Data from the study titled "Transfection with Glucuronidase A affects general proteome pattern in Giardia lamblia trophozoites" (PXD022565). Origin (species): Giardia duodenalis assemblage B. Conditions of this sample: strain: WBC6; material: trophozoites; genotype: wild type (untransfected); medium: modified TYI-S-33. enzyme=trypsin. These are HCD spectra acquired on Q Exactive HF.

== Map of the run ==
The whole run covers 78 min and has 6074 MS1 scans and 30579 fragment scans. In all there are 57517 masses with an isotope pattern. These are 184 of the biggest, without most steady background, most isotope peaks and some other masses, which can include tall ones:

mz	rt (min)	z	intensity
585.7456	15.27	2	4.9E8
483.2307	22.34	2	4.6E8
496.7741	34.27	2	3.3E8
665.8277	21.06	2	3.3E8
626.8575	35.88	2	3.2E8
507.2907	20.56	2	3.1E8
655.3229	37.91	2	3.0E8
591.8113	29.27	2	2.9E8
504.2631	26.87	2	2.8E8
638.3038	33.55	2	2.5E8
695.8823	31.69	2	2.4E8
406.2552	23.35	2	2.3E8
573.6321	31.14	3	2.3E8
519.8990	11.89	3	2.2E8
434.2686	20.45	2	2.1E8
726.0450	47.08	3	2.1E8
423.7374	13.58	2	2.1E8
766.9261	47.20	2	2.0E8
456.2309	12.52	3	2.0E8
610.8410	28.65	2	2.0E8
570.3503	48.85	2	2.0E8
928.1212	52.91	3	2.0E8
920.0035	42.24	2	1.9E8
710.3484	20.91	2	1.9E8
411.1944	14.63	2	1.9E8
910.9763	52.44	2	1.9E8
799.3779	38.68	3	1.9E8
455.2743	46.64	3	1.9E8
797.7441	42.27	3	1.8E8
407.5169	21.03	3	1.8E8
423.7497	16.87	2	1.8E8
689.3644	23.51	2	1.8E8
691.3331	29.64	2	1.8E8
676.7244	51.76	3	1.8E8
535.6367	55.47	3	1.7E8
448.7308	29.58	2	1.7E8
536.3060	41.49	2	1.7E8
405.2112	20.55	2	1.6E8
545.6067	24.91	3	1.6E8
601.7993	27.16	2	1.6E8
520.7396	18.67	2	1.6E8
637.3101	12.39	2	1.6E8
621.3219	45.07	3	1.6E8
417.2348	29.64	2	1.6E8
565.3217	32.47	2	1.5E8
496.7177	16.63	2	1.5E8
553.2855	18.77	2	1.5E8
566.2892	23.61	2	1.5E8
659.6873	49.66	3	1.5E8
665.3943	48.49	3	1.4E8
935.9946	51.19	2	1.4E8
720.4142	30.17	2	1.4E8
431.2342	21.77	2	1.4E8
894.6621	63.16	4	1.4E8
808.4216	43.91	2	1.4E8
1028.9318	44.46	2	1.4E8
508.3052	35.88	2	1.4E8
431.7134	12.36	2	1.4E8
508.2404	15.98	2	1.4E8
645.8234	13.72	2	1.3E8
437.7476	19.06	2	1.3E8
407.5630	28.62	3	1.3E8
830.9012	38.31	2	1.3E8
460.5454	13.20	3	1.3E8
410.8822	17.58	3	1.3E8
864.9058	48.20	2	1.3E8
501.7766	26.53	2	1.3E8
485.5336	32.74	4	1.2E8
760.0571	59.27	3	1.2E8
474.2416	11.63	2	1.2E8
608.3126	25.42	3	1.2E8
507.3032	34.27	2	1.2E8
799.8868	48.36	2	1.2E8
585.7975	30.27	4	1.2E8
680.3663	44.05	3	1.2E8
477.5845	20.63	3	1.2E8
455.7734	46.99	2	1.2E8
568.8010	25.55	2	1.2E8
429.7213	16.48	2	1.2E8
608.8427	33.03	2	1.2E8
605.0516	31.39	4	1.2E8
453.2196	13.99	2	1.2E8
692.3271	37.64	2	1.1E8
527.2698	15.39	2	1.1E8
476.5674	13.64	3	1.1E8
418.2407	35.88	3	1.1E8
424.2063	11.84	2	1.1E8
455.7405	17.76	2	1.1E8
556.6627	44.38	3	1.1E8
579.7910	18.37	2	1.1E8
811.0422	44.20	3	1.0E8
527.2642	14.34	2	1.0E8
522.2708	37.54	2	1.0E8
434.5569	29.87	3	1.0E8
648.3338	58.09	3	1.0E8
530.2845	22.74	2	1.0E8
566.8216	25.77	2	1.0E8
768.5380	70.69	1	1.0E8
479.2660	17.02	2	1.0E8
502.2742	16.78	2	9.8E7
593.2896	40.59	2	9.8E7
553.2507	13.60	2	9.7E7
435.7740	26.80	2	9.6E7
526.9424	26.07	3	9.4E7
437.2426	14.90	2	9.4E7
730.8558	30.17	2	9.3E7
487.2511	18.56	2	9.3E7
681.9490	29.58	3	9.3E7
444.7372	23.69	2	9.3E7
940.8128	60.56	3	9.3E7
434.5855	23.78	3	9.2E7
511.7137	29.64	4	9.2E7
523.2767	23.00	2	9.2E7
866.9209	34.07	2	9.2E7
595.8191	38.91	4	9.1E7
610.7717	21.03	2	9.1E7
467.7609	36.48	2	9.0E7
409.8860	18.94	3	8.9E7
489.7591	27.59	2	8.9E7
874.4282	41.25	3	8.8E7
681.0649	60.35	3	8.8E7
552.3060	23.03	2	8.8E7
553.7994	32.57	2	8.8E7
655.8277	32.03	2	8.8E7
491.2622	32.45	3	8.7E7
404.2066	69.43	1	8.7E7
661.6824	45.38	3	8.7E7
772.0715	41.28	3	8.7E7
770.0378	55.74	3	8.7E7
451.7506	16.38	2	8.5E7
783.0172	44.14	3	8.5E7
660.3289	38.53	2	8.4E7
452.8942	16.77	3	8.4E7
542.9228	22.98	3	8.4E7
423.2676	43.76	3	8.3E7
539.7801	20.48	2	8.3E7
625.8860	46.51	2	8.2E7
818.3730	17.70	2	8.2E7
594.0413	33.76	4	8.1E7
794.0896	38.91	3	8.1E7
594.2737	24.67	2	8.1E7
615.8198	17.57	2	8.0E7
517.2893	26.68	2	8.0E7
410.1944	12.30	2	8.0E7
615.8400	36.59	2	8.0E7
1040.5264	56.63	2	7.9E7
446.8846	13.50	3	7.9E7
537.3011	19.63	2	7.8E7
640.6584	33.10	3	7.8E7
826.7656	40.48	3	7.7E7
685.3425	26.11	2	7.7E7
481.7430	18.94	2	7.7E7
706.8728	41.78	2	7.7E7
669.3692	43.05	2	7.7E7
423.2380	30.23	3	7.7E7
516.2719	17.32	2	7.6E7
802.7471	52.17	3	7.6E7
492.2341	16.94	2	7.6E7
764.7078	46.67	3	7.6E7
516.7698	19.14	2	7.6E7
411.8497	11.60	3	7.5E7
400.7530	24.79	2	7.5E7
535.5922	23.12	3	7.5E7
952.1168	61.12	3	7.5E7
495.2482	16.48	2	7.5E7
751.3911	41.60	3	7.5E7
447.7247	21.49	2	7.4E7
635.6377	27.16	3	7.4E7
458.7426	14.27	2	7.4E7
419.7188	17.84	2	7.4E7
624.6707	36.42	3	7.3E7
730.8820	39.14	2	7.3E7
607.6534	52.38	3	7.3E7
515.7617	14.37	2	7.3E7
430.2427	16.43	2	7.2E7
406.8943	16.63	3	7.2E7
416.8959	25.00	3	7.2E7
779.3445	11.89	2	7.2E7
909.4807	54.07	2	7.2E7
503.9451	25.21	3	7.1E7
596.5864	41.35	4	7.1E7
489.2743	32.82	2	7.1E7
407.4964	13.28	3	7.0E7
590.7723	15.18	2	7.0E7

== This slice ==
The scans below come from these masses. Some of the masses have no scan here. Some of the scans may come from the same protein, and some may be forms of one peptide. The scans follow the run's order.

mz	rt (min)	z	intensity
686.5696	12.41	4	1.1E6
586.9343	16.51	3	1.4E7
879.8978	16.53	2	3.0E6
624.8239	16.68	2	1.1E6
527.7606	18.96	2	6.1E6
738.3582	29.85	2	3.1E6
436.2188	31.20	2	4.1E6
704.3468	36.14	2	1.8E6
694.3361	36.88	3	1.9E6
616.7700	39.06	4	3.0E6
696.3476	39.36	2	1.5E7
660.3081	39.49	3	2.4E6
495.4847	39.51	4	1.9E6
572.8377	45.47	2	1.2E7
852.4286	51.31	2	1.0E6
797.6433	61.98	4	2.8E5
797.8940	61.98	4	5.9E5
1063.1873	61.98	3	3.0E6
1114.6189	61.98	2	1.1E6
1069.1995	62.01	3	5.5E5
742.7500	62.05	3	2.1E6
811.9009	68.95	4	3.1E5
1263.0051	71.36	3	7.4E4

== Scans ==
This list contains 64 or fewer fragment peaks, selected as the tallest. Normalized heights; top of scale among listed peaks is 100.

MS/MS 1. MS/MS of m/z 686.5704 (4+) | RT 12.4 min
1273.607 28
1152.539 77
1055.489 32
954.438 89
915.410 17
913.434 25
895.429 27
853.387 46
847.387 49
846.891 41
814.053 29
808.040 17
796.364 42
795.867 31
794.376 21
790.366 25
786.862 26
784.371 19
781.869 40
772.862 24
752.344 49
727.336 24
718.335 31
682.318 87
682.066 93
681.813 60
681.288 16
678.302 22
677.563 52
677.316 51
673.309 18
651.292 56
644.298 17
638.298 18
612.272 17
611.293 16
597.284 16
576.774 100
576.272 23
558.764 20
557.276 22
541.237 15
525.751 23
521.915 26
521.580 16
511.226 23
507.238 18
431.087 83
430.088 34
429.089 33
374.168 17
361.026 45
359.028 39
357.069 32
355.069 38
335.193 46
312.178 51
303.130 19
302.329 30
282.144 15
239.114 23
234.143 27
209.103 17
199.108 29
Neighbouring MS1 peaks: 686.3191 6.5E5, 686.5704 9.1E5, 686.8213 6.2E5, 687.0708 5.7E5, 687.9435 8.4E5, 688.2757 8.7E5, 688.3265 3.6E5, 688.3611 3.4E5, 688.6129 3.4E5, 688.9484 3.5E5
Peak identities: none
Putative IDs: unidentified

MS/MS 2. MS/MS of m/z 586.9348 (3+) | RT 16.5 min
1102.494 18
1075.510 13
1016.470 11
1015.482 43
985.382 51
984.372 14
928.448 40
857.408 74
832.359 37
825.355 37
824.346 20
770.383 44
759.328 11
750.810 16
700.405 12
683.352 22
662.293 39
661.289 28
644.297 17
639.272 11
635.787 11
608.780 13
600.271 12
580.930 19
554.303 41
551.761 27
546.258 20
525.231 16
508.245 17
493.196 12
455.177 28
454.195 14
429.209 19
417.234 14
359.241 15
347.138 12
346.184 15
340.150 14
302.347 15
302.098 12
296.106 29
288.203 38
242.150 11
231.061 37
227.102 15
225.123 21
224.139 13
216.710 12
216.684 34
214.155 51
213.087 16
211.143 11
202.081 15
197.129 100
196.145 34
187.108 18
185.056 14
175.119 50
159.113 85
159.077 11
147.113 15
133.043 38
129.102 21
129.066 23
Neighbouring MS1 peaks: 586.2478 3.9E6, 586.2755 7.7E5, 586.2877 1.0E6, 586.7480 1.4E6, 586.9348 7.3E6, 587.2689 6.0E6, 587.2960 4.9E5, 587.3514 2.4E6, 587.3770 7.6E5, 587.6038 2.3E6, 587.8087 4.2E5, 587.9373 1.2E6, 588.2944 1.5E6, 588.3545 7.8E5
Peak identities:
| m/z | ion |
|---|---|
| 159.077 | int SA |
| 175.119 | y1+ |
| 202.081 | int NS |
| 214.155 | a2+ |
| 224.139 | b2-H2O+ |
| 225.123 | b2-NH3+ |
| 231.061 | int DD |
| 242.150 | b2+ |
| 288.203 | y2+ |
| 302.098 | int DDA |
| 340.150 | b3-NH3+ |
| 429.209 | y7++ |
| 454.195 | b4-H2O+ |
| 455.177 | b4-NH3+ |
| 508.245 | y9++ |
| 525.231 | b5-H2O+ |
| 551.761 | y10++ |
| 554.303 | y4+ |
| 580.930 | precursor-H2O+++ |
| 600.271 | y11-NH3++ |
| 608.780 | y11++ |
| 635.787 | y12-NH3++ |
| 639.272 | b6-H2O+ |
| 644.297 | y12++ |
| 683.352 | y5+ |
| 750.810 | y14-NH3++ |
| 759.328 | y14++ |
| 770.383 | y6+ |
| 857.408 | y7+ |
| 928.448 | y8+ |
| 1015.482 | y9+ |
Putative IDs:
1. QIDDANSSASSEHELR - 99%

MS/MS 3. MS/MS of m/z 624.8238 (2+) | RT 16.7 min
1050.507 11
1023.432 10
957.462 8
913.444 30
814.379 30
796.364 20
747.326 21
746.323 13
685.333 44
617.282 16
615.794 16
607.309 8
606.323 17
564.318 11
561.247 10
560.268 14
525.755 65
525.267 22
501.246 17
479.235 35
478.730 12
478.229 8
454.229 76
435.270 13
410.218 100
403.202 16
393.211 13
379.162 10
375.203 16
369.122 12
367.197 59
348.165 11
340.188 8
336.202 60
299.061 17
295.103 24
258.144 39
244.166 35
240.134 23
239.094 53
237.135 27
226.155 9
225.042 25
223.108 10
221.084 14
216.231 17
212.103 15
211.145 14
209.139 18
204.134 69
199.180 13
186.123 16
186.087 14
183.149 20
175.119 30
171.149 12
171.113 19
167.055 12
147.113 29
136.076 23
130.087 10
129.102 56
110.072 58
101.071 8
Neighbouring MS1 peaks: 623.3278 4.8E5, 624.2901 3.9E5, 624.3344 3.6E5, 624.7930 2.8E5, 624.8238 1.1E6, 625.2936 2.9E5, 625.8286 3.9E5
Peak identities:
| m/z | ion |
|---|---|
| 110.072 | imm(H) |
| 129.102 | y1-H2O+ |
| 130.087 | y1-NH3+ |
| 147.113 | y1+ |
| 171.149 | a2+ |
| 226.155 | y2-H2O+ |
| 244.166 | y2+ |
| 336.202 | b3+ |
| 435.270 | b4+ |
| 501.246 | y4+ |
| 525.755 | y9++ |
| 564.318 | b5+ |
| 685.333 | y6+ |
| 796.364 | y7-H2O+ |
| 814.379 | y7+ |
| 913.444 | y8+ |
| 1050.507 | y9+ |
Putative IDs:
1. VVHVEPSPC[Carbamidomethyl]PK - 99%

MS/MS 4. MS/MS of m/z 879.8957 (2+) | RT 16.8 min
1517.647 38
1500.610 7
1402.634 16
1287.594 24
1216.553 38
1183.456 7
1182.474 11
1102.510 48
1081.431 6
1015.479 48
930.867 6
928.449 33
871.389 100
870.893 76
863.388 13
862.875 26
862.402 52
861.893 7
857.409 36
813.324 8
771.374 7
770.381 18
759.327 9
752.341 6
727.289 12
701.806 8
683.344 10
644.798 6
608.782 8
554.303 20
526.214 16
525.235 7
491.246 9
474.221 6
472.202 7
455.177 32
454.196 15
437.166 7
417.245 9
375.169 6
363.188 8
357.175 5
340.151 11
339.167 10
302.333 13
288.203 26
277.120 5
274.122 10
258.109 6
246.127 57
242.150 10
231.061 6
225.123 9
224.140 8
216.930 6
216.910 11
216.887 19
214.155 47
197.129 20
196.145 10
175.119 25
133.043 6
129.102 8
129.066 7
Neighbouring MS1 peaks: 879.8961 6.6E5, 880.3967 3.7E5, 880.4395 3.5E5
The same neutral mass as scan 2, in a different charge state and at about the same time. Shared peaks include that scan's y4+, y5+, y6+, y7+, y8+, y9+, y11++ and y14++.
Peak identities:
| m/z | ion |
|---|---|
| 175.119 | y1+ |
| 214.155 | a2+ |
| 224.140 | b2-H2O+ |
| 225.123 | b2-NH3+ |
| 231.061 | int DD |
| 242.150 | b2+ |
| 288.203 | y2+ |
| 339.167 | b3-H2O+ |
| 340.151 | b3-NH3+ |
| 357.175 | b3+ |
| 417.245 | y3+ |
| 454.196 | b4-H2O+ |
| 455.177 | b4-NH3+ |
| 472.202 | b4+ |
| 525.235 | b5-H2O+ |
| 526.214 | b5-NH3+ |
| 554.303 | y4+ |
| 608.782 | y11++ |
| 683.344 | y5+ |
| 701.806 | y13++ |
| 727.289 | b7-NH3+ |
| 759.327 | y14++ |
| 770.381 | y6+ |
| 857.409 | y7+ |
| 870.893 | precursor-H2O++ |
| 871.389 | precursor-NH3++ |
| 928.449 | y8+ |
| 1015.479 | y9+ |
| 1102.510 | y10+ |
| 1216.553 | y11+ |
| 1287.594 | y12+ |
| 1402.634 | y13+ |
| 1500.610 | y14-NH3+ |
| 1517.647 | y14+ |
Putative IDs:
1. QIDDANSSASSEHELR - 99%

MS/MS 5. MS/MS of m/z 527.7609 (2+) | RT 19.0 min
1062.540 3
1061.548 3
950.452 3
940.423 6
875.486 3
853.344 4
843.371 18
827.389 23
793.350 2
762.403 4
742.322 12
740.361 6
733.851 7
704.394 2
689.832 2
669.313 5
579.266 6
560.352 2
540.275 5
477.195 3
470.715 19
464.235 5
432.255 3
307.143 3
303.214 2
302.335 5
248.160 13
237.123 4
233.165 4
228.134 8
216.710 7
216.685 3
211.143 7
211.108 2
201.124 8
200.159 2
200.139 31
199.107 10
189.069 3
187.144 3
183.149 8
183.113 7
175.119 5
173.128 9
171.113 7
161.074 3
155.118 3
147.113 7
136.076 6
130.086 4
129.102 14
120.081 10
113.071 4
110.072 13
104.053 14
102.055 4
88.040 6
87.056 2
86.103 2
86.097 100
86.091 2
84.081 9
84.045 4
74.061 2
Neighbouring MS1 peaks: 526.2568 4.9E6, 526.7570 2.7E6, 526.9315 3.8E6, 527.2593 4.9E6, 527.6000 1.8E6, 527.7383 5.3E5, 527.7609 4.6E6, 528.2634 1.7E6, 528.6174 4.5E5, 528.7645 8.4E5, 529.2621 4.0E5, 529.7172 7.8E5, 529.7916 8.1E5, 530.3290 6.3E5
Peak identities:
| m/z | ion |
|---|---|
| 74.061 | imm(T) |
| 84.045 | imm(E-H2O) |
| 86.097 | imm(L/I) |
| 87.056 | a1+ |
| 102.055 | imm(E) |
| 136.076 | imm(Y) |
| 175.119 | y1+ |
| 200.139 | a2+ |
| 211.108 | b2-NH3+ |
| 228.134 | b2+ |
| 540.275 | y4+ |
| 669.313 | y5+ |
| 740.361 | y6+ |
| 827.389 | y7+ |
Putative IDs:
1. NLSAEYTTR - 90%
Looks chimeric with: LPTYDSETK (2+), giving y1+ 147.113, b2+ 211.143, y2+ 248.160, y4+ 464.235, y6+ 742.322, y7+ 843.371, y8+ 940.423

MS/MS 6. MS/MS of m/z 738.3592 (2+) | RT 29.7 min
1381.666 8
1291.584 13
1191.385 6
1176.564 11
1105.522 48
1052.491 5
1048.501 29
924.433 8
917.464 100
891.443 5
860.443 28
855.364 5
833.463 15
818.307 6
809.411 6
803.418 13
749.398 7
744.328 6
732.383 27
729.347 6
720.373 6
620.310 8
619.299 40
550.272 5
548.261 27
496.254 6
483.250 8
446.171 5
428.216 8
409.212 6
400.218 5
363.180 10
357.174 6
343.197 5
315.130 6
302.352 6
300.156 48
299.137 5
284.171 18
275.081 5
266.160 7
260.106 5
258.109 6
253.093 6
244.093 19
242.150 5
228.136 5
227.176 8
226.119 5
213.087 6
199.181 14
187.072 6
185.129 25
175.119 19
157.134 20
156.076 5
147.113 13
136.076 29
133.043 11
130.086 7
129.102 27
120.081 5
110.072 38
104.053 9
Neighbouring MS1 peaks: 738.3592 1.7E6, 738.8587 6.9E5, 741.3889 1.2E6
Peak identities:
| m/z | ion |
|---|---|
| 104.053 | imm(M) |
| 157.134 | a2+ |
| 175.119 | y1+ |
| 185.129 | b2+ |
| 187.072 | int AD |
| 242.150 | int GAI |
| 244.093 | int DAG |
| 258.109 | int ADA |
| 260.106 | int AGM |
| 300.156 | b3+ |
| 315.130 | int ADAG |
| 363.180 | y3+ |
| 400.218 | a5+ |
| 428.216 | b5+ |
| 548.261 | y5+ |
| 619.299 | y6+ |
| 729.347 | precursor-H2O++ |
| 732.383 | y7+ |
| 744.328 | b9+ |
| 803.418 | y8+ |
| 860.443 | y9+ |
| 917.464 | y10+ |
| 1048.501 | y11+ |
| 1105.522 | y12+ |
| 1176.564 | y13+ |
| 1291.584 | y14+ |
Putative IDs:
1. LADAGMGGAIAGQGMR - 99%

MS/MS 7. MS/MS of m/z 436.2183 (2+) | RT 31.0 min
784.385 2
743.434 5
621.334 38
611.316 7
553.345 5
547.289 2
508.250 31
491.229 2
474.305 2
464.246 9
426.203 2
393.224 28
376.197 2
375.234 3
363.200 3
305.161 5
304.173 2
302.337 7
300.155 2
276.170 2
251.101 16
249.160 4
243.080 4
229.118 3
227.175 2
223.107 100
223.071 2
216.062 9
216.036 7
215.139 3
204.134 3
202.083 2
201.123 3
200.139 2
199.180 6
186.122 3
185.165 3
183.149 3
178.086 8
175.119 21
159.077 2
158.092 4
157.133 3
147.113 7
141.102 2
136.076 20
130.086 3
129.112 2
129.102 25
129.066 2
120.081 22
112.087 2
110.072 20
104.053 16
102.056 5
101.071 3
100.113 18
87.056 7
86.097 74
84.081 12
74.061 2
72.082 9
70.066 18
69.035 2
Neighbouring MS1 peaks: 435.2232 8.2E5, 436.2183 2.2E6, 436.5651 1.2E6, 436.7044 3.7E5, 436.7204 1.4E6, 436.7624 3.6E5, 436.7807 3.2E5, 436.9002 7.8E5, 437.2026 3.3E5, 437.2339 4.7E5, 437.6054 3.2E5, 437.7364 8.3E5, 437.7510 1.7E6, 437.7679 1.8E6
Peak identities:
| m/z | ion |
|---|---|
| 86.097 | imm(L/I) |
| 112.087 | imm(R-NH3) |
| 120.081 | imm(F) |
| 129.112 | imm(R) |
| 136.076 | imm(Y) |
| 158.092 | y1-NH3+ |
| 175.119 | y1+ |
| 201.123 | int ID-CO |
| 223.107 | a2+ |
| 229.118 | int ID |
| 251.101 | b2+ |
| 300.155 | int IDA |
| 304.173 | y2-H2O+ |
| 305.161 | y2-NH3+ |
| 376.197 | y3-NH3+ |
| 393.224 | y3+ |
| 491.229 | y4-NH3+ |
| 508.250 | y4+ |
| 621.334 | y5+ |
Putative IDs:
1. SYIDAFR - 99%

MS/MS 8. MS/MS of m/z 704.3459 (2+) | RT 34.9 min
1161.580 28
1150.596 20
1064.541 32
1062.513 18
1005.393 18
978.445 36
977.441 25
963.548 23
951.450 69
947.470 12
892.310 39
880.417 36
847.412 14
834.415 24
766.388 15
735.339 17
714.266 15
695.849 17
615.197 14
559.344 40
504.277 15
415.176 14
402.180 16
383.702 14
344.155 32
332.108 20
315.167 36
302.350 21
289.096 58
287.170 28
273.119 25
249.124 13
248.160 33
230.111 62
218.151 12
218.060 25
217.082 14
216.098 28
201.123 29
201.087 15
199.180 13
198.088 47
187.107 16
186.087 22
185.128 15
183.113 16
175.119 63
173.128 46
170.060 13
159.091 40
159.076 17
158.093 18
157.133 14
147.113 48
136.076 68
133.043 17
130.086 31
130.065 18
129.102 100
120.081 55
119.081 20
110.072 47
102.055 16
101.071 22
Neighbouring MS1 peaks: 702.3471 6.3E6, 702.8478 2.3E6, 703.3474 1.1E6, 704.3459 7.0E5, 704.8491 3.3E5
Peak identities:
| m/z | ion |
|---|---|
| 102.055 | imm(E) |
| 129.102 | y1-H2O+ |
| 130.086 | y1-NH3+ |
| 147.113 | y1+ |
| 159.091 | imm(W) |
| 248.160 | y2+ |
| 559.344 | y5+ |
Putative IDs:
1. WADSM[Oxidation]LEPTLTK - 90%

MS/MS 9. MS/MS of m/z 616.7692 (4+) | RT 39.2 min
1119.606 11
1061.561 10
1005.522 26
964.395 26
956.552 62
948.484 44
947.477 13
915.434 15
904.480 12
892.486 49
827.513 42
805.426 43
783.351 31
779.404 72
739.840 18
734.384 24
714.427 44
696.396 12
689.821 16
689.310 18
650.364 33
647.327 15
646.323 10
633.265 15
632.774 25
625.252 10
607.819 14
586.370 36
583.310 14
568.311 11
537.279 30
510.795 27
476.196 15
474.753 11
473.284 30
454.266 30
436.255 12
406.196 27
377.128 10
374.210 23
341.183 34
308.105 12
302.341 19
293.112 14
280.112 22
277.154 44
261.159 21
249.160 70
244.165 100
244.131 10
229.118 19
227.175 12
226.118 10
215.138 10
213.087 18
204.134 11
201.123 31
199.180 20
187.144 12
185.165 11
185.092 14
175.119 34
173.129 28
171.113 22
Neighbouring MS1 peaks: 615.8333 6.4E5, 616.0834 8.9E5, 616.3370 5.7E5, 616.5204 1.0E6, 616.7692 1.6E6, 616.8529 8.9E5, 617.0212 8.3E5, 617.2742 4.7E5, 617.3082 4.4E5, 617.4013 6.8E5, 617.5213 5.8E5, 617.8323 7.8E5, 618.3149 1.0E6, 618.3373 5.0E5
Peak identities: none
Putative IDs: none found

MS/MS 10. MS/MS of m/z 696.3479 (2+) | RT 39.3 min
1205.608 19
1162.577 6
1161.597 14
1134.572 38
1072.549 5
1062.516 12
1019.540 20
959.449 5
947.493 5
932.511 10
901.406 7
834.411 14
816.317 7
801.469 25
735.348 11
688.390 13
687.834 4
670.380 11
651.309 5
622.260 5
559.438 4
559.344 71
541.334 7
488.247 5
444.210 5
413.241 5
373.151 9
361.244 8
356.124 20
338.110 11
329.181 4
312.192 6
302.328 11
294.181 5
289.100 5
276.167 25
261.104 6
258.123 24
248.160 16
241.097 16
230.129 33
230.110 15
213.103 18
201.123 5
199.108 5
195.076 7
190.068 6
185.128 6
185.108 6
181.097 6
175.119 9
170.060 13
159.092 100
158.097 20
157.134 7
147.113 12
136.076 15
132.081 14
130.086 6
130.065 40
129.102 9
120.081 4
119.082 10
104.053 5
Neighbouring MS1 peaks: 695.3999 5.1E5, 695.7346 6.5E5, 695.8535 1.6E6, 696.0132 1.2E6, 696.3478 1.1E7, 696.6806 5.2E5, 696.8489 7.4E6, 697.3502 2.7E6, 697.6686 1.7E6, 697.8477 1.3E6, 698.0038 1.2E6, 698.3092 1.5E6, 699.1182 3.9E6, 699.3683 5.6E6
Against scan 8, this peptide measures about 16.00 Da lighter. The peaks in common include scan 8's y1+, y2+ and y5+.
Peak identities:
| m/z | ion |
|---|---|
| 104.053 | imm(M) |
| 129.102 | y1-H2O+ |
| 130.086 | y1-NH3+ |
| 147.113 | y1+ |
| 159.092 | imm(W) |
| 181.097 | int PT-H2O |
| 199.108 | int PT |
| 230.129 | a2+ |
| 248.160 | y2+ |
| 258.123 | b2+ |
| 294.181 | int PTL-H2O |
| 312.192 | int PTL |
| 361.244 | y3+ |
| 373.151 | b3+ |
| 413.241 | int PTLT |
| 541.334 | y5-H2O+ |
| 559.344 | y5+ |
| 670.380 | y6-H2O+ |
| 687.834 | precursor-NH3++ |
| 688.390 | y6+ |
| 801.469 | y7+ |
| 932.511 | y8+ |
| 1019.540 | y9+ |
| 1134.572 | y10+ |
| 1205.608 | y11+ |
Putative IDs:
1. WADSMLEPTLTK - 99%
Looks chimeric with: TQVDIVLEC[Carbamidomethyl]TGR (2+), giving y1+ 175.119, b3+ 329.181, b4+ 444.210, y5+ 622.260, y6+ 735.348, y7+ 834.411, y8+ 947.493, y10+ 1161.597

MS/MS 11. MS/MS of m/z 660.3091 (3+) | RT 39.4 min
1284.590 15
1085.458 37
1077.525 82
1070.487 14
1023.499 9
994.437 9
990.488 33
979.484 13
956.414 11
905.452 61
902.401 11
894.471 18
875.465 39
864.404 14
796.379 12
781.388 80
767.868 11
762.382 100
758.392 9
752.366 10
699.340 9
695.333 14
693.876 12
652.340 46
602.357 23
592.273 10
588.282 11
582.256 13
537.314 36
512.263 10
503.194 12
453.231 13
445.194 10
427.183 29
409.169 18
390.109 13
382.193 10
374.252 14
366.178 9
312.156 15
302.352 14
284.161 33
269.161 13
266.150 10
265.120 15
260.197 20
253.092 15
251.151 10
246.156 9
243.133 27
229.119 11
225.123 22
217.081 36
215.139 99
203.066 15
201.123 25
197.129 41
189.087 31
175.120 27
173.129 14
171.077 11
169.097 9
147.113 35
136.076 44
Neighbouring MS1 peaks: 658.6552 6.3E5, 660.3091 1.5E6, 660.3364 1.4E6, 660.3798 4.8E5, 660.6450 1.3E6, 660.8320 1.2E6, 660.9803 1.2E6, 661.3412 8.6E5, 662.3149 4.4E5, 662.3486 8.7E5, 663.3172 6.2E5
Peak identities:
| m/z | ion |
|---|---|
| 136.076 | imm(Y) |
| 175.120 | y1+ |
| 189.087 | a2+ |
| 217.081 | b2+ |
| 246.156 | y2+ |
| 269.161 | y4++ |
| 312.156 | b3-H2O+ |
| 366.178 | int LDH |
| 374.252 | y3+ |
| 382.193 | y6-H2O++ |
| 427.183 | b4-H2O+ |
| 445.194 | b4+ |
| 512.263 | y8++ |
| 537.314 | y4+ |
| 582.256 | b5+ |
| 588.282 | y14+++ |
| 592.273 | y9++ |
| 652.340 | y5+ |
| 695.333 | b6+ |
| 699.340 | y11++ |
| 767.868 | y12++ |
| 781.388 | y6+ |
| 796.379 | b7+ |
| 894.471 | y7+ |
| 956.414 | b8+ |
| 1023.499 | y8+ |
| 1085.458 | b9+ |
| 1284.590 | y10+ |
Putative IDs:
1. SELDHLTC[Carbamidomethyl]ELEDYKAR - 99%
Looks chimeric with: ELSDIC[Carbamidomethyl]NDILK (2+), giving y1+ 147.113, b2+ 243.133, y2+ 260.197, y6+ 762.382, y7+ 875.465, y8+ 990.488, y9+ 1077.525

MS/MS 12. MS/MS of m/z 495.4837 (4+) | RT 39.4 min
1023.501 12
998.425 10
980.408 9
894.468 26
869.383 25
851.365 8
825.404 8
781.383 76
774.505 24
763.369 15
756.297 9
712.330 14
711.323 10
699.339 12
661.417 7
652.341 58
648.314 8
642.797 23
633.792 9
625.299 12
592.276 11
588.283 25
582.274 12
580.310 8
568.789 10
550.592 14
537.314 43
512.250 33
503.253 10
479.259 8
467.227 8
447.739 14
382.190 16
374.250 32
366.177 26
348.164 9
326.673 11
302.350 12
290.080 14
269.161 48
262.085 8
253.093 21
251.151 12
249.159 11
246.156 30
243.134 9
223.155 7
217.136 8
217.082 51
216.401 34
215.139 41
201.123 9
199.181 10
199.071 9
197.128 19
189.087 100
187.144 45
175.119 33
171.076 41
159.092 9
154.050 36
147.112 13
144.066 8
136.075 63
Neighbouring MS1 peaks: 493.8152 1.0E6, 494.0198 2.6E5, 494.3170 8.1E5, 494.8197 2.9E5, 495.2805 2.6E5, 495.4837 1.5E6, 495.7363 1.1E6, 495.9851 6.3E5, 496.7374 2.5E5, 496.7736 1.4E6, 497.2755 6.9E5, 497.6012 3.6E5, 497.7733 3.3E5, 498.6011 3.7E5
The same neutral mass as scan 11, at another charge and at about the same time. The peaks in common include that scan's y4++, y5+, y6+, y7+, y8+, y9++, y11++ and y14+++.
Peak identities:
| m/z | ion |
|---|---|
| 136.075 | imm(Y) |
| 175.119 | y1+ |
| 187.144 | int LT-CO |
| 189.087 | a2+ |
| 197.128 | int LT-H2O |
| 199.071 | b2-H2O+ |
| 215.139 | int LT |
| 217.082 | b2+ |
| 223.155 | int HL-CO |
| 243.134 | int EL |
| 246.156 | y2+ |
| 251.151 | int HL |
| 253.093 | int DH |
| 262.085 | int TC[Carbamidomethyl] |
| 269.161 | y4++ |
| 290.080 | int C[Carbamidomethyl]E |
| 326.673 | y5++ |
| 366.177 | int LDH |
| 374.250 | y3+ |
| 382.190 | y6-H2O++ |
| 447.739 | y7++ |
| 467.227 | int DHLT |
| 479.259 | int LDHL |
| 503.253 | y8-H2O++ |
| 537.314 | y4+ |
| 550.592 | y13+++ |
| 588.283 | y14+++ |
| 592.276 | y9++ |
| 633.792 | y10-H2O++ |
| 642.797 | y10++ |
| 652.341 | y5+ |
| 699.339 | y11++ |
| 763.369 | y6-H2O+ |
| 781.383 | y6+ |
| 894.468 | y7+ |
| 1023.501 | y8+ |
Putative IDs:
1. SELDHLTC[Carbamidomethyl]ELEDYKAR - 99%

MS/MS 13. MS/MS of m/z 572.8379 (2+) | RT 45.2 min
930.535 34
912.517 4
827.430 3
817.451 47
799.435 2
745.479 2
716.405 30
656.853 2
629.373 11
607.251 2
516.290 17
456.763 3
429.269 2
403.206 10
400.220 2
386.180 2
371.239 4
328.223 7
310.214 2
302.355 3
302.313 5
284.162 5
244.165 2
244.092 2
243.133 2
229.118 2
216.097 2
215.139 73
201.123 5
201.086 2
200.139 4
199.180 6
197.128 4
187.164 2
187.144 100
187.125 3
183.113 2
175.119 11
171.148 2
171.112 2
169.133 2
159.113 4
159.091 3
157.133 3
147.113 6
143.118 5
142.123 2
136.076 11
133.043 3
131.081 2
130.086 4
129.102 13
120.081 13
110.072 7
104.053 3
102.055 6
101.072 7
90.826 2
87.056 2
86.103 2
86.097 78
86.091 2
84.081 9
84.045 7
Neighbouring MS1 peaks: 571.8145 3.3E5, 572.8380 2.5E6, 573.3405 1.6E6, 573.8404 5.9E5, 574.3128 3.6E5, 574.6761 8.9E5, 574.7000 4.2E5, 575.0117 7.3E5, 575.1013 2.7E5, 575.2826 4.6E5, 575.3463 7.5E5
Peak identities:
| m/z | ion |
|---|---|
| 86.097 | imm(L/I) |
| 87.056 | imm(N) |
| 175.119 | y1+ |
| 183.113 | int SL-H2O |
| 187.144 | a2+ |
| 197.128 | b2-H2O+ |
| 201.123 | int SL |
| 215.139 | b2+ |
| 310.214 | b3-H2O+ |
| 328.223 | b3+ |
| 386.180 | y3-NH3+ |
| 400.220 | y7-H2O++ |
| 403.206 | y3+ |
| 429.269 | b4+ |
| 456.763 | y8-H2O++ |
| 516.290 | y4+ |
| 629.373 | y5+ |
| 716.405 | y6+ |
| 799.435 | y7-H2O+ |
| 817.451 | y7+ |
| 912.517 | y8-H2O+ |
| 930.535 | y8+ |
Putative IDs:
1. TLLTSLLNNR - 99%

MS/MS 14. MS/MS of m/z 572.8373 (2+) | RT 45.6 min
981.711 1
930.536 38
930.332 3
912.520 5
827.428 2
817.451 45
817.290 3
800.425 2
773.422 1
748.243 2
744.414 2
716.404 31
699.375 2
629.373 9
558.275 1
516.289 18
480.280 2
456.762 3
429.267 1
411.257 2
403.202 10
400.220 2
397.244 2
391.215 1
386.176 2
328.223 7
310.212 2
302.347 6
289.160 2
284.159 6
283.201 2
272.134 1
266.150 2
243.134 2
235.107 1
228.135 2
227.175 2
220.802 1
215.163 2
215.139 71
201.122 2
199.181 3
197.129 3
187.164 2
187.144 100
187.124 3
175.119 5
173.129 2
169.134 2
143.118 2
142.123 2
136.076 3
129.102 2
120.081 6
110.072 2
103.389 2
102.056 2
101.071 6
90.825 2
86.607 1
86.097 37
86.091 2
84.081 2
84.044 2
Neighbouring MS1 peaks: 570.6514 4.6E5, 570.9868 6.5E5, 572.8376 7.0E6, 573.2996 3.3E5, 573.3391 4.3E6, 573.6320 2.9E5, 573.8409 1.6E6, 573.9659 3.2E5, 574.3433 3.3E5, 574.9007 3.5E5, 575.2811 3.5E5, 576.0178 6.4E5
The same precursor as scan 13 and at about the same time. The peaks in common include that scan's b4+, y1+, y3+, y4+, y5+, y6+, y7+ and y8+.
Peak identities:
| m/z | ion |
|---|---|
| 86.097 | imm(L/I) |
| 173.129 | int SL-CO |
| 175.119 | y1+ |
| 187.144 | a2+ |
| 197.129 | b2-H2O+ |
| 199.181 | int LL-CO |
| 201.122 | int SL |
| 215.139 | b2+ |
| 227.175 | int LL |
| 228.135 | int LN |
| 272.134 | y2-NH3+ |
| 289.160 | y2+ |
| 310.212 | b3-H2O+ |
| 328.223 | b3+ |
| 386.176 | y3-NH3+ |
| 400.220 | y7-H2O++ |
| 403.202 | y3+ |
| 411.257 | b4-H2O+ |
| 429.267 | b4+ |
| 456.762 | y8-H2O++ |
| 516.289 | y4+ |
| 629.373 | y5+ |
| 699.375 | y6-NH3+ |
| 716.404 | y6+ |
| 800.425 | y7-NH3+ |
| 817.451 | y7+ |
| 912.520 | y8-H2O+ |
| 930.536 | y8+ |
Putative IDs:
1. TLLTSLLNNR - 99%

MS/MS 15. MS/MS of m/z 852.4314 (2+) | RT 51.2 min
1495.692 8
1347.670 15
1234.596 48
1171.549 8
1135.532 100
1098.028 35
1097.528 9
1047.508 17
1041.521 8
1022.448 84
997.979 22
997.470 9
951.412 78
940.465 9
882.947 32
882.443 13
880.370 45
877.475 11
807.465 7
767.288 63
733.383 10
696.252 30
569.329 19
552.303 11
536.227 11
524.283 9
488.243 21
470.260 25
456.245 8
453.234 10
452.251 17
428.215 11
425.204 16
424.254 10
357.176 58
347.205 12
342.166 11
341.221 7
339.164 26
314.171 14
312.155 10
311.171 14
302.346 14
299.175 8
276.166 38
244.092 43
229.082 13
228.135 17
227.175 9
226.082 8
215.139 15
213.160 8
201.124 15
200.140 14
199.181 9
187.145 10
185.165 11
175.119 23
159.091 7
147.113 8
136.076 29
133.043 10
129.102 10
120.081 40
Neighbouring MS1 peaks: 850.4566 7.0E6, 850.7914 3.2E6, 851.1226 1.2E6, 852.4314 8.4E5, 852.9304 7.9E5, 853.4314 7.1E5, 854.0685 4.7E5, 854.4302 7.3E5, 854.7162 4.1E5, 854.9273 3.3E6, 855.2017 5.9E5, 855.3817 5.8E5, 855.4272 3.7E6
Peak identities:
| m/z | ion |
|---|---|
| 133.043 | imm(C(cam)) |
| 175.119 | y1+ |
| 185.165 | int LV-CO |
| 199.181 | int LL-CO |
| 200.140 | int NL-CO |
| 213.160 | int LV |
| 226.082 | b2-H2O+ |
| 227.175 | int LL |
| 228.135 | int NL |
| 244.092 | b2+ |
| 339.164 | b3-H2O+ |
| 357.176 | b3+ |
| 452.251 | b4-H2O+ |
| 453.234 | b4-NH3+ |
| 470.260 | b4+ |
| 536.227 | y4+ |
| 552.303 | b5-NH3+ |
| 569.329 | b5+ |
| 696.252 | y5+ |
| 767.288 | y6+ |
| 807.465 | b8-NH3+ |
| 880.370 | y7+ |
| 951.412 | y8+ |
| 1022.448 | y9+ |
| 1135.532 | y10+ |
| 1234.596 | y11+ |
| 1347.670 | y12+ |
Putative IDs:
1. ENLLVLAAIAC[Carbamidomethyl]SNC[Carbamidomethyl]R - 99%

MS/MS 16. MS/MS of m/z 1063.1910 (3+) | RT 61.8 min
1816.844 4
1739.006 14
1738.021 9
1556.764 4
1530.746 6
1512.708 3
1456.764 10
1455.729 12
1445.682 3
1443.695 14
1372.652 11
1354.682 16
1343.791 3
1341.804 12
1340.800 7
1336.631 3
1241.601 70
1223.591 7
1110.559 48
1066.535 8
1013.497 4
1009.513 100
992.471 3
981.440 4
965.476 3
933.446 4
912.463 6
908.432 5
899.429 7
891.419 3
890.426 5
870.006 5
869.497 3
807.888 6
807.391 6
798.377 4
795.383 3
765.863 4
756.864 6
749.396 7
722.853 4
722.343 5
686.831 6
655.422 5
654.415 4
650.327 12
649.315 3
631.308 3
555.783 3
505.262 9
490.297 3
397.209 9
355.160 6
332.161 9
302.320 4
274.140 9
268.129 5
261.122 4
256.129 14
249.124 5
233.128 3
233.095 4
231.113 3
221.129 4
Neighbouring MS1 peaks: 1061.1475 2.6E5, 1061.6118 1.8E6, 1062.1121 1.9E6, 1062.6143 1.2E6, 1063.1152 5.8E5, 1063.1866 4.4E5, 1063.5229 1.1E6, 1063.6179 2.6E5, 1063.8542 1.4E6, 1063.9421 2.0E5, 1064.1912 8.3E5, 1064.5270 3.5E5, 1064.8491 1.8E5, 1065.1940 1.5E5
Peak identities:
| m/z | ion |
|---|---|
| 221.129 | a2+ |
| 231.113 | b2-H2O+ |
| 233.095 | int MT |
| 233.128 | int PY-CO |
| 249.124 | b2+ |
| 261.122 | int PY |
| 332.161 | b3-H2O+ |
| 490.297 | y4+ |
| 505.262 | y8++ |
| 555.783 | y9++ |
| 631.308 | b6-H2O+ |
| 649.315 | b6+ |
| 650.327 | y5+ |
| 686.831 | b12++ |
| 722.343 | b13++ |
| 749.396 | y6+ |
| 756.864 | b14-H2O++ |
| 765.863 | b14++ |
| 807.391 | b15-H2O++ |
| 807.888 | b15-H2O++ M+1 |
| 908.432 | b17-H2O++ |
| 912.463 | y7+ |
| 1009.513 | y8+ |
| 1013.497 | b9+ |
| 1110.559 | y9+ |
| 1223.591 | y10-H2O+ |
| 1241.601 | y10+ |
| 1354.682 | y11+ |
| 1372.652 | b12+ |
| 1443.695 | b13+ |
| 1455.729 | y12+ |
| 1512.708 | b14-H2O+ |
| 1556.764 | y13+ |
| 1816.844 | b17-NH3+ |
Putative IDs:
1. FTTIDALNHVMEASTTTIMTPYVC[Carbamidomethyl]TLTR - 99%

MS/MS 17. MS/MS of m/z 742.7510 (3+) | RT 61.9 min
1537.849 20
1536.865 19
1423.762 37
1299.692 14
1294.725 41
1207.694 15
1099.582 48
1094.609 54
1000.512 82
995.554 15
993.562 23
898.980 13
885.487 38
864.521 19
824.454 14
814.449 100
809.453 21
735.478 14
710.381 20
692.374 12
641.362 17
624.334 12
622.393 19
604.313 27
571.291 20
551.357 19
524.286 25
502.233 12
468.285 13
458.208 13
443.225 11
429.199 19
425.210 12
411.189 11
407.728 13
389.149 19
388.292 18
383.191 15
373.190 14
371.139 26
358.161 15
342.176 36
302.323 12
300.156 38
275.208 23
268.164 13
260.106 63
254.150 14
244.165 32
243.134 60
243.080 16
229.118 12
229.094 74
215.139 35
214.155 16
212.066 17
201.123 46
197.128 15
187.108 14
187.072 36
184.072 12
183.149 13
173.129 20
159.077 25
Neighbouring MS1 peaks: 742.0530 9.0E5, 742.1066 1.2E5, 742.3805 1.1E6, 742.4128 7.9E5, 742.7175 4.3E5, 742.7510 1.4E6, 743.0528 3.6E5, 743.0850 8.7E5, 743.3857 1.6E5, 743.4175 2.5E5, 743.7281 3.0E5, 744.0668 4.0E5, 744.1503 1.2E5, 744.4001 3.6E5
Peak identities:
| m/z | ion |
|---|---|
| 212.066 | b2-NH3+ |
| 229.094 | b2+ |
| 244.165 | y2+ |
| 342.176 | b3+ |
| 383.191 | int VDAP |
| 407.728 | y7++ |
| 425.210 | b4-H2O+ |
| 443.225 | b4+ |
| 458.208 | int PISC[Carbamidomethyl] |
| 524.286 | b5-H2O+ |
| 571.291 | int PISC[Carbamidomethyl]L |
| 604.313 | y5+ |
| 624.334 | b6-NH3+ |
| 641.362 | b6+ |
| 710.381 | b7-H2O+ |
| 809.453 | b8-H2O+ |
| 814.449 | y7+ |
| 885.487 | y8+ |
| 995.554 | b10-H2O+ |
| 1000.512 | y9+ |
| 1099.582 | y10+ |
| 1207.694 | b12-H2O+ |
| 1299.692 | y12+ |
Putative IDs:
1. NNITVVSVVSLVDAPISC[Carbamidomethyl]LPK via the M+1 peak - 90%

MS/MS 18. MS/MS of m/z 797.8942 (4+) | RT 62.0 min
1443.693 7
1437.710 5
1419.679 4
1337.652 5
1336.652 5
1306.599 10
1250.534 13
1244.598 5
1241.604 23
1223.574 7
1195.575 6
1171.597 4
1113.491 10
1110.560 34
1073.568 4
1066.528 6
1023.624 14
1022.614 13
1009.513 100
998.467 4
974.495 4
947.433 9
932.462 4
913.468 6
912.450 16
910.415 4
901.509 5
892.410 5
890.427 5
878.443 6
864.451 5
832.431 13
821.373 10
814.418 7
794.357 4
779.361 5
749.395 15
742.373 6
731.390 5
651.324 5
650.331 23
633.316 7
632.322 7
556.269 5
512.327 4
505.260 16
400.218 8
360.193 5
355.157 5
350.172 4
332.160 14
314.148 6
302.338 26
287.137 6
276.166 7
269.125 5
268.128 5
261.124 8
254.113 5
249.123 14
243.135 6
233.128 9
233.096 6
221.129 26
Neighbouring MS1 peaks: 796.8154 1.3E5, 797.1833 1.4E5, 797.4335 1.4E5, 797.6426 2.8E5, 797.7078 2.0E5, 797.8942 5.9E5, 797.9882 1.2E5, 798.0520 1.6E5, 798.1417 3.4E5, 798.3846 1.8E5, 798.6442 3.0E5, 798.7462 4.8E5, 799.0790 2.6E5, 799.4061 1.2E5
Peak identities:
| m/z | ion |
|---|---|
| 221.129 | a2+ |
| 233.096 | int MT |
| 233.128 | int PY-CO |
| 249.123 | b2+ |
| 261.124 | int PY |
| 276.166 | y2+ |
| 332.160 | b3-H2O+ |
| 350.172 | b3+ |
| 360.193 | int PYV |
| 505.260 | y8++ |
| 632.322 | y5-H2O+ |
| 650.331 | y5+ |
| 731.390 | y6-H2O+ |
| 749.395 | y6+ |
| 912.450 | y7+ |
| 1009.513 | y8+ |
| 1110.560 | y9+ |
| 1223.574 | y10-H2O+ |
| 1241.604 | y10+ |
| 1336.652 | y11-H2O+ |
| 1337.652 | y11-NH3+ |
| 1419.679 | y25++ |
| 1437.710 | y12-H2O+ |
| 1443.693 | b13+ |
Putative IDs:
1. FTTIDALNHVMEASTTTIMTPYVC[Carbamidomethyl]TLTR via the M+1 peak - 85%

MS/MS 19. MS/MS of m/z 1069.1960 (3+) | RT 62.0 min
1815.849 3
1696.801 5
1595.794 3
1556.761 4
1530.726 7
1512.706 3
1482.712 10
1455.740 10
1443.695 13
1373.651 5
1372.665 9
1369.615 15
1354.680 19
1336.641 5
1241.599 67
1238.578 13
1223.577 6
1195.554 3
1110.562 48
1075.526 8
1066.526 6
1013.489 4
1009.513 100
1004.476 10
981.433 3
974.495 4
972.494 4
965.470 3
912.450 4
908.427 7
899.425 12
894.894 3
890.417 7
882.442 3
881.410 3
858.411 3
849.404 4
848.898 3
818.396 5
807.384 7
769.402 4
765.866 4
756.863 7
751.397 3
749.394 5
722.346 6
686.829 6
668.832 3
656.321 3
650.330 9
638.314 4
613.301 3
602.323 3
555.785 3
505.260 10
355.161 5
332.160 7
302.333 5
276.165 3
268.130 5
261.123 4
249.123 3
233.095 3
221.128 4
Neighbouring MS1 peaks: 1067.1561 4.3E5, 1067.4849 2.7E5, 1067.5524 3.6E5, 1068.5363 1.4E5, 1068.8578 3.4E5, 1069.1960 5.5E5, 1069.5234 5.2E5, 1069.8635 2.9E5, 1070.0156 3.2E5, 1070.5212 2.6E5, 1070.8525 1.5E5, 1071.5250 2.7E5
Peak identities:
| m/z | ion |
|---|---|
| 221.128 | a2+ |
| 249.123 | b2+ |
| 261.123 | int PY |
| 276.165 | y2+ |
| 332.160 | b3-H2O+ |
| 505.260 | y8++ |
| 555.785 | y9++ |
| 613.301 | b11-H2O++ |
| 650.330 | y5+ |
| 686.829 | b12++ |
| 722.346 | b13++ |
| 749.394 | y6+ |
| 756.863 | b14-H2O++ |
| 765.866 | b14++ |
| 807.384 | b15-H2O++ |
| 858.411 | b16-NH3++ |
| 908.427 | b17-H2O++ |
| 912.450 | y7+ |
| 965.470 | b18-NH3++ |
| 1009.513 | y8+ |
| 1110.562 | y9+ |
| 1372.665 | b12+ |
| 1443.695 | b13+ |
| 1512.706 | b14-H2O+ |
| 1530.726 | b14+ |
| 1815.849 | b17-H2O+ |
Putative IDs:
1. FTTIDALNHVMEASTTTIM[Oxidation]TPYVC[Carbamidomethyl]TLTR via the M+2 peak - 60%
2. FTTIDALNHVM[Oxidation]EASTTTIMTPYVC[Carbamidomethyl]TLTR via the M+2 peak - 25%

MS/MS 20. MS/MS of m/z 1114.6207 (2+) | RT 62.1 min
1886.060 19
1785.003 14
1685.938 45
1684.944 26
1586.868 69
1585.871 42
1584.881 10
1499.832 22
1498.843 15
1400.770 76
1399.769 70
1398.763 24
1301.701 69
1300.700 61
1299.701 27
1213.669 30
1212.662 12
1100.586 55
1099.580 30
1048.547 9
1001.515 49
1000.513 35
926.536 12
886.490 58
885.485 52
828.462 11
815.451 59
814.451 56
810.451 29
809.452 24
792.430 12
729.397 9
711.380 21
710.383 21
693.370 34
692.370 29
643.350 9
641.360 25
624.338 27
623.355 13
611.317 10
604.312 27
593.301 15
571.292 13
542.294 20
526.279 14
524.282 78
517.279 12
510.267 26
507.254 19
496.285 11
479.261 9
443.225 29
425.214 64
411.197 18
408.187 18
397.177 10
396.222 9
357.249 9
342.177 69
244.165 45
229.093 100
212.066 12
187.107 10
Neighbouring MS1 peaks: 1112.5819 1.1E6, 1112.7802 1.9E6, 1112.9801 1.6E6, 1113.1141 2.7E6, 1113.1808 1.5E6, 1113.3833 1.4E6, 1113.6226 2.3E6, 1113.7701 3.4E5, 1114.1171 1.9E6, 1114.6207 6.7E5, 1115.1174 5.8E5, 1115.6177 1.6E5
Peak identities:
| m/z | ion |
|---|---|
| 187.107 | int VS |
| 212.066 | b2-NH3+ |
| 229.093 | b2+ |
| 244.165 | y2+ |
| 342.177 | b3+ |
| 357.249 | y3+ |
| 425.214 | b4-H2O+ |
| 443.225 | b4+ |
| 517.279 | y4+ |
| 524.282 | b5-H2O+ |
| 542.294 | b5+ |
| 571.292 | int PISC[Carbamidomethyl]L |
| 604.312 | y5+ |
| 623.355 | b6-H2O+ |
| 624.338 | b6-NH3+ |
| 641.360 | b6+ |
| 710.383 | b7-H2O+ |
| 711.380 | b7-H2O+ M+1 |
| 809.452 | b8-H2O+ |
| 810.451 | b8-H2O+ M+1 |
| 814.451 | y7+ |
| 815.451 | y7+ M+1 |
| 885.485 | y8+ |
| 886.490 | y8+ M+1 |
| 926.536 | b9+ |
| 1000.513 | y9+ |
| 1001.515 | y9+ M+1 |
| 1099.580 | y10+ |
| 1100.586 | y10+ M+1 |
| 1212.662 | y11+ |
| 1213.669 | y11+ M+1 |
| 1299.701 | y12+ |
| 1300.700 | y12+ M+1 |
| 1301.701 | y12+ M+2 |
| 1398.763 | y13+ |
| 1399.769 | y13+ M+1 |
| 1400.770 | y13+ M+2 |
Putative IDs:
1. NNITVVSVVSLVDAPISC[Carbamidomethyl]LPK via the M+3 peak - 99%

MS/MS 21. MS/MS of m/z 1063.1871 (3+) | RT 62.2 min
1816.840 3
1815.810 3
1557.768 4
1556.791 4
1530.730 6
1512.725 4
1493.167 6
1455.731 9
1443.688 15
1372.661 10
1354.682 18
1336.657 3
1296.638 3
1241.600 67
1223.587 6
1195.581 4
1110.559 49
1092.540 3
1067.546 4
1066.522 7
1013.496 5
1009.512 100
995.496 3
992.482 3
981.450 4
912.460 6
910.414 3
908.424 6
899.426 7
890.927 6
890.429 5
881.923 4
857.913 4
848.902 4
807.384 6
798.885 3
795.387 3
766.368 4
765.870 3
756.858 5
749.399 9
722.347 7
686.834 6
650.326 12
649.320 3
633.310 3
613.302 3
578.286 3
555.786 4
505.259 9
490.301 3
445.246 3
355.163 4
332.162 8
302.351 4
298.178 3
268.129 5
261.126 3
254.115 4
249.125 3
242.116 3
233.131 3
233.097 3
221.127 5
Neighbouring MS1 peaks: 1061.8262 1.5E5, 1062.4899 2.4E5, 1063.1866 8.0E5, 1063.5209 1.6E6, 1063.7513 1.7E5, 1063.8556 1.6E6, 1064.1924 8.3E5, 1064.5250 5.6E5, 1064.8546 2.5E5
Same precursor as scan 16 and at about the same time. The peaks in common include scan 16's y8+, y8++, y9+, y9++, y10+, y11+, y12+ and y13+.
Peak identities:
| m/z | ion |
|---|---|
| 221.127 | a2+ |
| 233.097 | int MT |
| 233.131 | int PY-CO |
| 249.125 | b2+ |
| 261.126 | int PY |
| 332.162 | b3-H2O+ |
| 445.246 | b4-H2O+ |
| 490.301 | y4+ |
| 505.259 | y8++ |
| 555.786 | y9++ |
| 578.286 | b5+ |
| 613.302 | b11-H2O++ |
| 633.310 | y5-NH3+ |
| 649.320 | b6+ |
| 650.326 | y5+ |
| 686.834 | b12++ |
| 722.347 | b13++ |
| 749.399 | y6+ |
| 756.858 | b14-H2O++ |
| 765.870 | b14++ |
| 766.368 | b14++ M+1 |
| 807.384 | b15-H2O++ |
| 857.913 | b16-H2O++ |
| 908.424 | b17-H2O++ |
| 912.460 | y7+ |
| 992.482 | y8-NH3+ |
| 995.496 | b9-H2O+ |
| 1009.512 | y8+ |
| 1013.496 | b9+ |
| 1092.540 | y9-H2O+ |
| 1110.559 | y9+ |
| 1223.587 | y10-H2O+ |
| 1241.600 | y10+ |
| 1296.638 | y23-H2O++ |
| 1336.657 | y11-H2O+ |
| 1354.682 | y11+ |
| 1372.661 | b12+ |
| 1443.688 | b13+ |
| 1455.731 | y12+ |
| 1512.725 | b14-H2O+ |
| 1530.730 | b14+ |
| 1556.791 | y13+ |
| 1816.840 | b17-NH3+ |
Putative IDs:
1. FTTIDALNHVMEASTTTIMTPYVC[Carbamidomethyl]TLTR - 99%

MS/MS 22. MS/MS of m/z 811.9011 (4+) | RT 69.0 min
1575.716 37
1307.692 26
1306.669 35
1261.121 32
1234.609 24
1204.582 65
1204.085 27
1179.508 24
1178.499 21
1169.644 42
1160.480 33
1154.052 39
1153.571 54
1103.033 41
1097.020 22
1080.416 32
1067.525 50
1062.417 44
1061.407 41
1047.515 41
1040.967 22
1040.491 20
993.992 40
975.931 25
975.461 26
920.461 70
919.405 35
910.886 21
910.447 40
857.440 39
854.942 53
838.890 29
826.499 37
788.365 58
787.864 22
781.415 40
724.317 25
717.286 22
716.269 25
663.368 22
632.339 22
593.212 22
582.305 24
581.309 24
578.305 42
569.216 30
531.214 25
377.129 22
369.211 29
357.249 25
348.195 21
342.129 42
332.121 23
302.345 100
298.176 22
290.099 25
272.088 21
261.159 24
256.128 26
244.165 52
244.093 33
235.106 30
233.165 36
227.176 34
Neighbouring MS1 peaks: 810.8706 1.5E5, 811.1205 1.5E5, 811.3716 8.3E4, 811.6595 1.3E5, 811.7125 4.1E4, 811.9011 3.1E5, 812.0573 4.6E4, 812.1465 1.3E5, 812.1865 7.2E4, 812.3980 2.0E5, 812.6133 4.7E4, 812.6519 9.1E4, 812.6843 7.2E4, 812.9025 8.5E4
Peak identities:
| m/z | ion |
|---|---|
| 244.093 | b3-H2O+ |
| 272.088 | int SSD-H2O |
| 290.099 | int SSD |
| 377.129 | b4+ |
| 593.212 | b6-H2O+ |
| 663.368 | y6+ |
| 724.317 | b7+ |
| 854.942 | y16++ |
| 857.440 | y8+ |
| 920.461 | y17++ |
| 993.992 | y18++ |
| 1067.525 | y19++ |
| 1103.033 | y20++ |
| 1153.571 | y21++ |
| 1169.644 | y11+ |
| 1204.085 | y22++ |
| 1204.582 | y22++ M+1 |
| 1306.669 | y12+ |
Putative IDs:
1. SSSDSFIITTAFFMASLMHAQLGHSLQSTK via the M+1 peak - 90%

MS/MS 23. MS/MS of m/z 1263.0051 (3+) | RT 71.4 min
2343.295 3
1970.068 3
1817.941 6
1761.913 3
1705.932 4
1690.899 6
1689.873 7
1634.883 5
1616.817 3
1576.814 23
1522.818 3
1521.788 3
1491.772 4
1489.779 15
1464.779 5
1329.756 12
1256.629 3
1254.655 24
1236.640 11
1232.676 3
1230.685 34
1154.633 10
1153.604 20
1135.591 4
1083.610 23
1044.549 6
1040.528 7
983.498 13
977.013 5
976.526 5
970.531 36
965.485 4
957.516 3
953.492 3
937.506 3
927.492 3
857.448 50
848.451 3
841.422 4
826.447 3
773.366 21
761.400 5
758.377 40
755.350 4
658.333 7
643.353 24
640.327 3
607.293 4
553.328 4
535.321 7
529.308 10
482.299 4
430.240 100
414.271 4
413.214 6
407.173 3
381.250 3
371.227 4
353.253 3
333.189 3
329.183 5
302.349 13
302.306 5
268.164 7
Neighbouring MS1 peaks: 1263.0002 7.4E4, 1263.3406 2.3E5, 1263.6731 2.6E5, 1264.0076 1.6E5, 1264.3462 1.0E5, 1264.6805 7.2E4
Peak identities:
| m/z | ion |
|---|---|
| 268.164 | int PIG |
| 329.183 | int SGLA |
| 333.189 | y3+ |
| 371.227 | b4+ |
| 381.250 | int PIGL |
| 407.173 | int C[Carbamidomethyl]VF |
| 413.214 | y4-NH3+ |
| 430.240 | y4+ |
| 482.299 | int PIGLT |
| 529.308 | b6+ |
| 640.327 | b7-H2O+ |
| 643.353 | y6+ |
| 658.333 | b7+ |
| 755.350 | b8-H2O+ |
| 758.377 | y7+ |
| 773.366 | b8+ |
| 857.448 | y8+ |
| 953.492 | y9-NH3+ |
| 965.485 | b10-H2O+ |
| 970.531 | y9+ |
| 983.498 | b10+ |
| 1040.528 | b11+ |
| 1083.610 | y10+ |
| 1135.591 | b12-H2O+ |
| 1153.604 | b12+ |
| 1230.685 | y11+ |
| 1236.640 | b13-H2O+ |
| 1254.655 | b13+ |
| 1329.756 | y12+ |
| 1464.779 | b15+ |
| 1489.779 | y13+ |
| 1521.788 | b16+ |
| 1576.814 | y14+ |
| 1634.883 | b17+ |
| 1689.873 | y15+ |
| 1705.932 | b18+ |
| 1817.941 | y17+ |
| 1970.068 | b20+ |
Putative IDs:
1. LSGLASEDPIGLTPLGLATYGALSC[Carbamidomethyl]VFLIVDNVPSAR - 99%

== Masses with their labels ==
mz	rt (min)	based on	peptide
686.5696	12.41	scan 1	not assigned
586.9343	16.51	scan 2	QIDDANSSASSEHELR
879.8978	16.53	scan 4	QIDDANSSASSEHELR
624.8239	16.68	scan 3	VVHVEPSPC[Carbamidomethyl]PK
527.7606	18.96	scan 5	NLSAEYTTR
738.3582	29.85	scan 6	LADAGMGGAIAGQGMR
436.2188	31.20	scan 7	SYIDAFR
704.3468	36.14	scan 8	WADSM[Oxidation]LEPTLTK
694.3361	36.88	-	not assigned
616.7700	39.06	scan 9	not assigned
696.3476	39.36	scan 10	WADSMLEPTLTK
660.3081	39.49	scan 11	SELDHLTC[Carbamidomethyl]ELEDYKAR
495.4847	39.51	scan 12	SELDHLTC[Carbamidomethyl]ELEDYKAR
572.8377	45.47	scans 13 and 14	TLLTSLLNNR
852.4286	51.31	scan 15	ENLLVLAAIAC[Carbamidomethyl]SNC[Carbamidomethyl]R
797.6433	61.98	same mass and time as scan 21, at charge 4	FTTIDALNHVMEASTTTIMTPYVC[Carbamidomethyl]TLTR
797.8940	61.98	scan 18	FTTIDALNHVMEASTTTIMTPYVC[Carbamidomethyl]TLTR via the M+1 peak
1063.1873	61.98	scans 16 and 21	FTTIDALNHVMEASTTTIMTPYVC[Carbamidomethyl]TLTR
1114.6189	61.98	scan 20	NNITVVSVVSLVDAPISC[Carbamidomethyl]LPK via the M+3 peak
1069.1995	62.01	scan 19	FTTIDALNHVMEASTTTIM[Oxidation]TPYVC[Carbamidomethyl]TLTR via the M+2 peak (site uncertain)
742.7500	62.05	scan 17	NNITVVSVVSLVDAPISC[Carbamidomethyl]LPK via the M+1 peak
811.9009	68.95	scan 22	SSSDSFIITTAFFMASLMHAQLGHSLQSTK via the M+1 peak
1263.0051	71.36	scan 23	LSGLASEDPIGLTPLGLATYGALSC[Carbamidomethyl]VFLIVDNVPSAR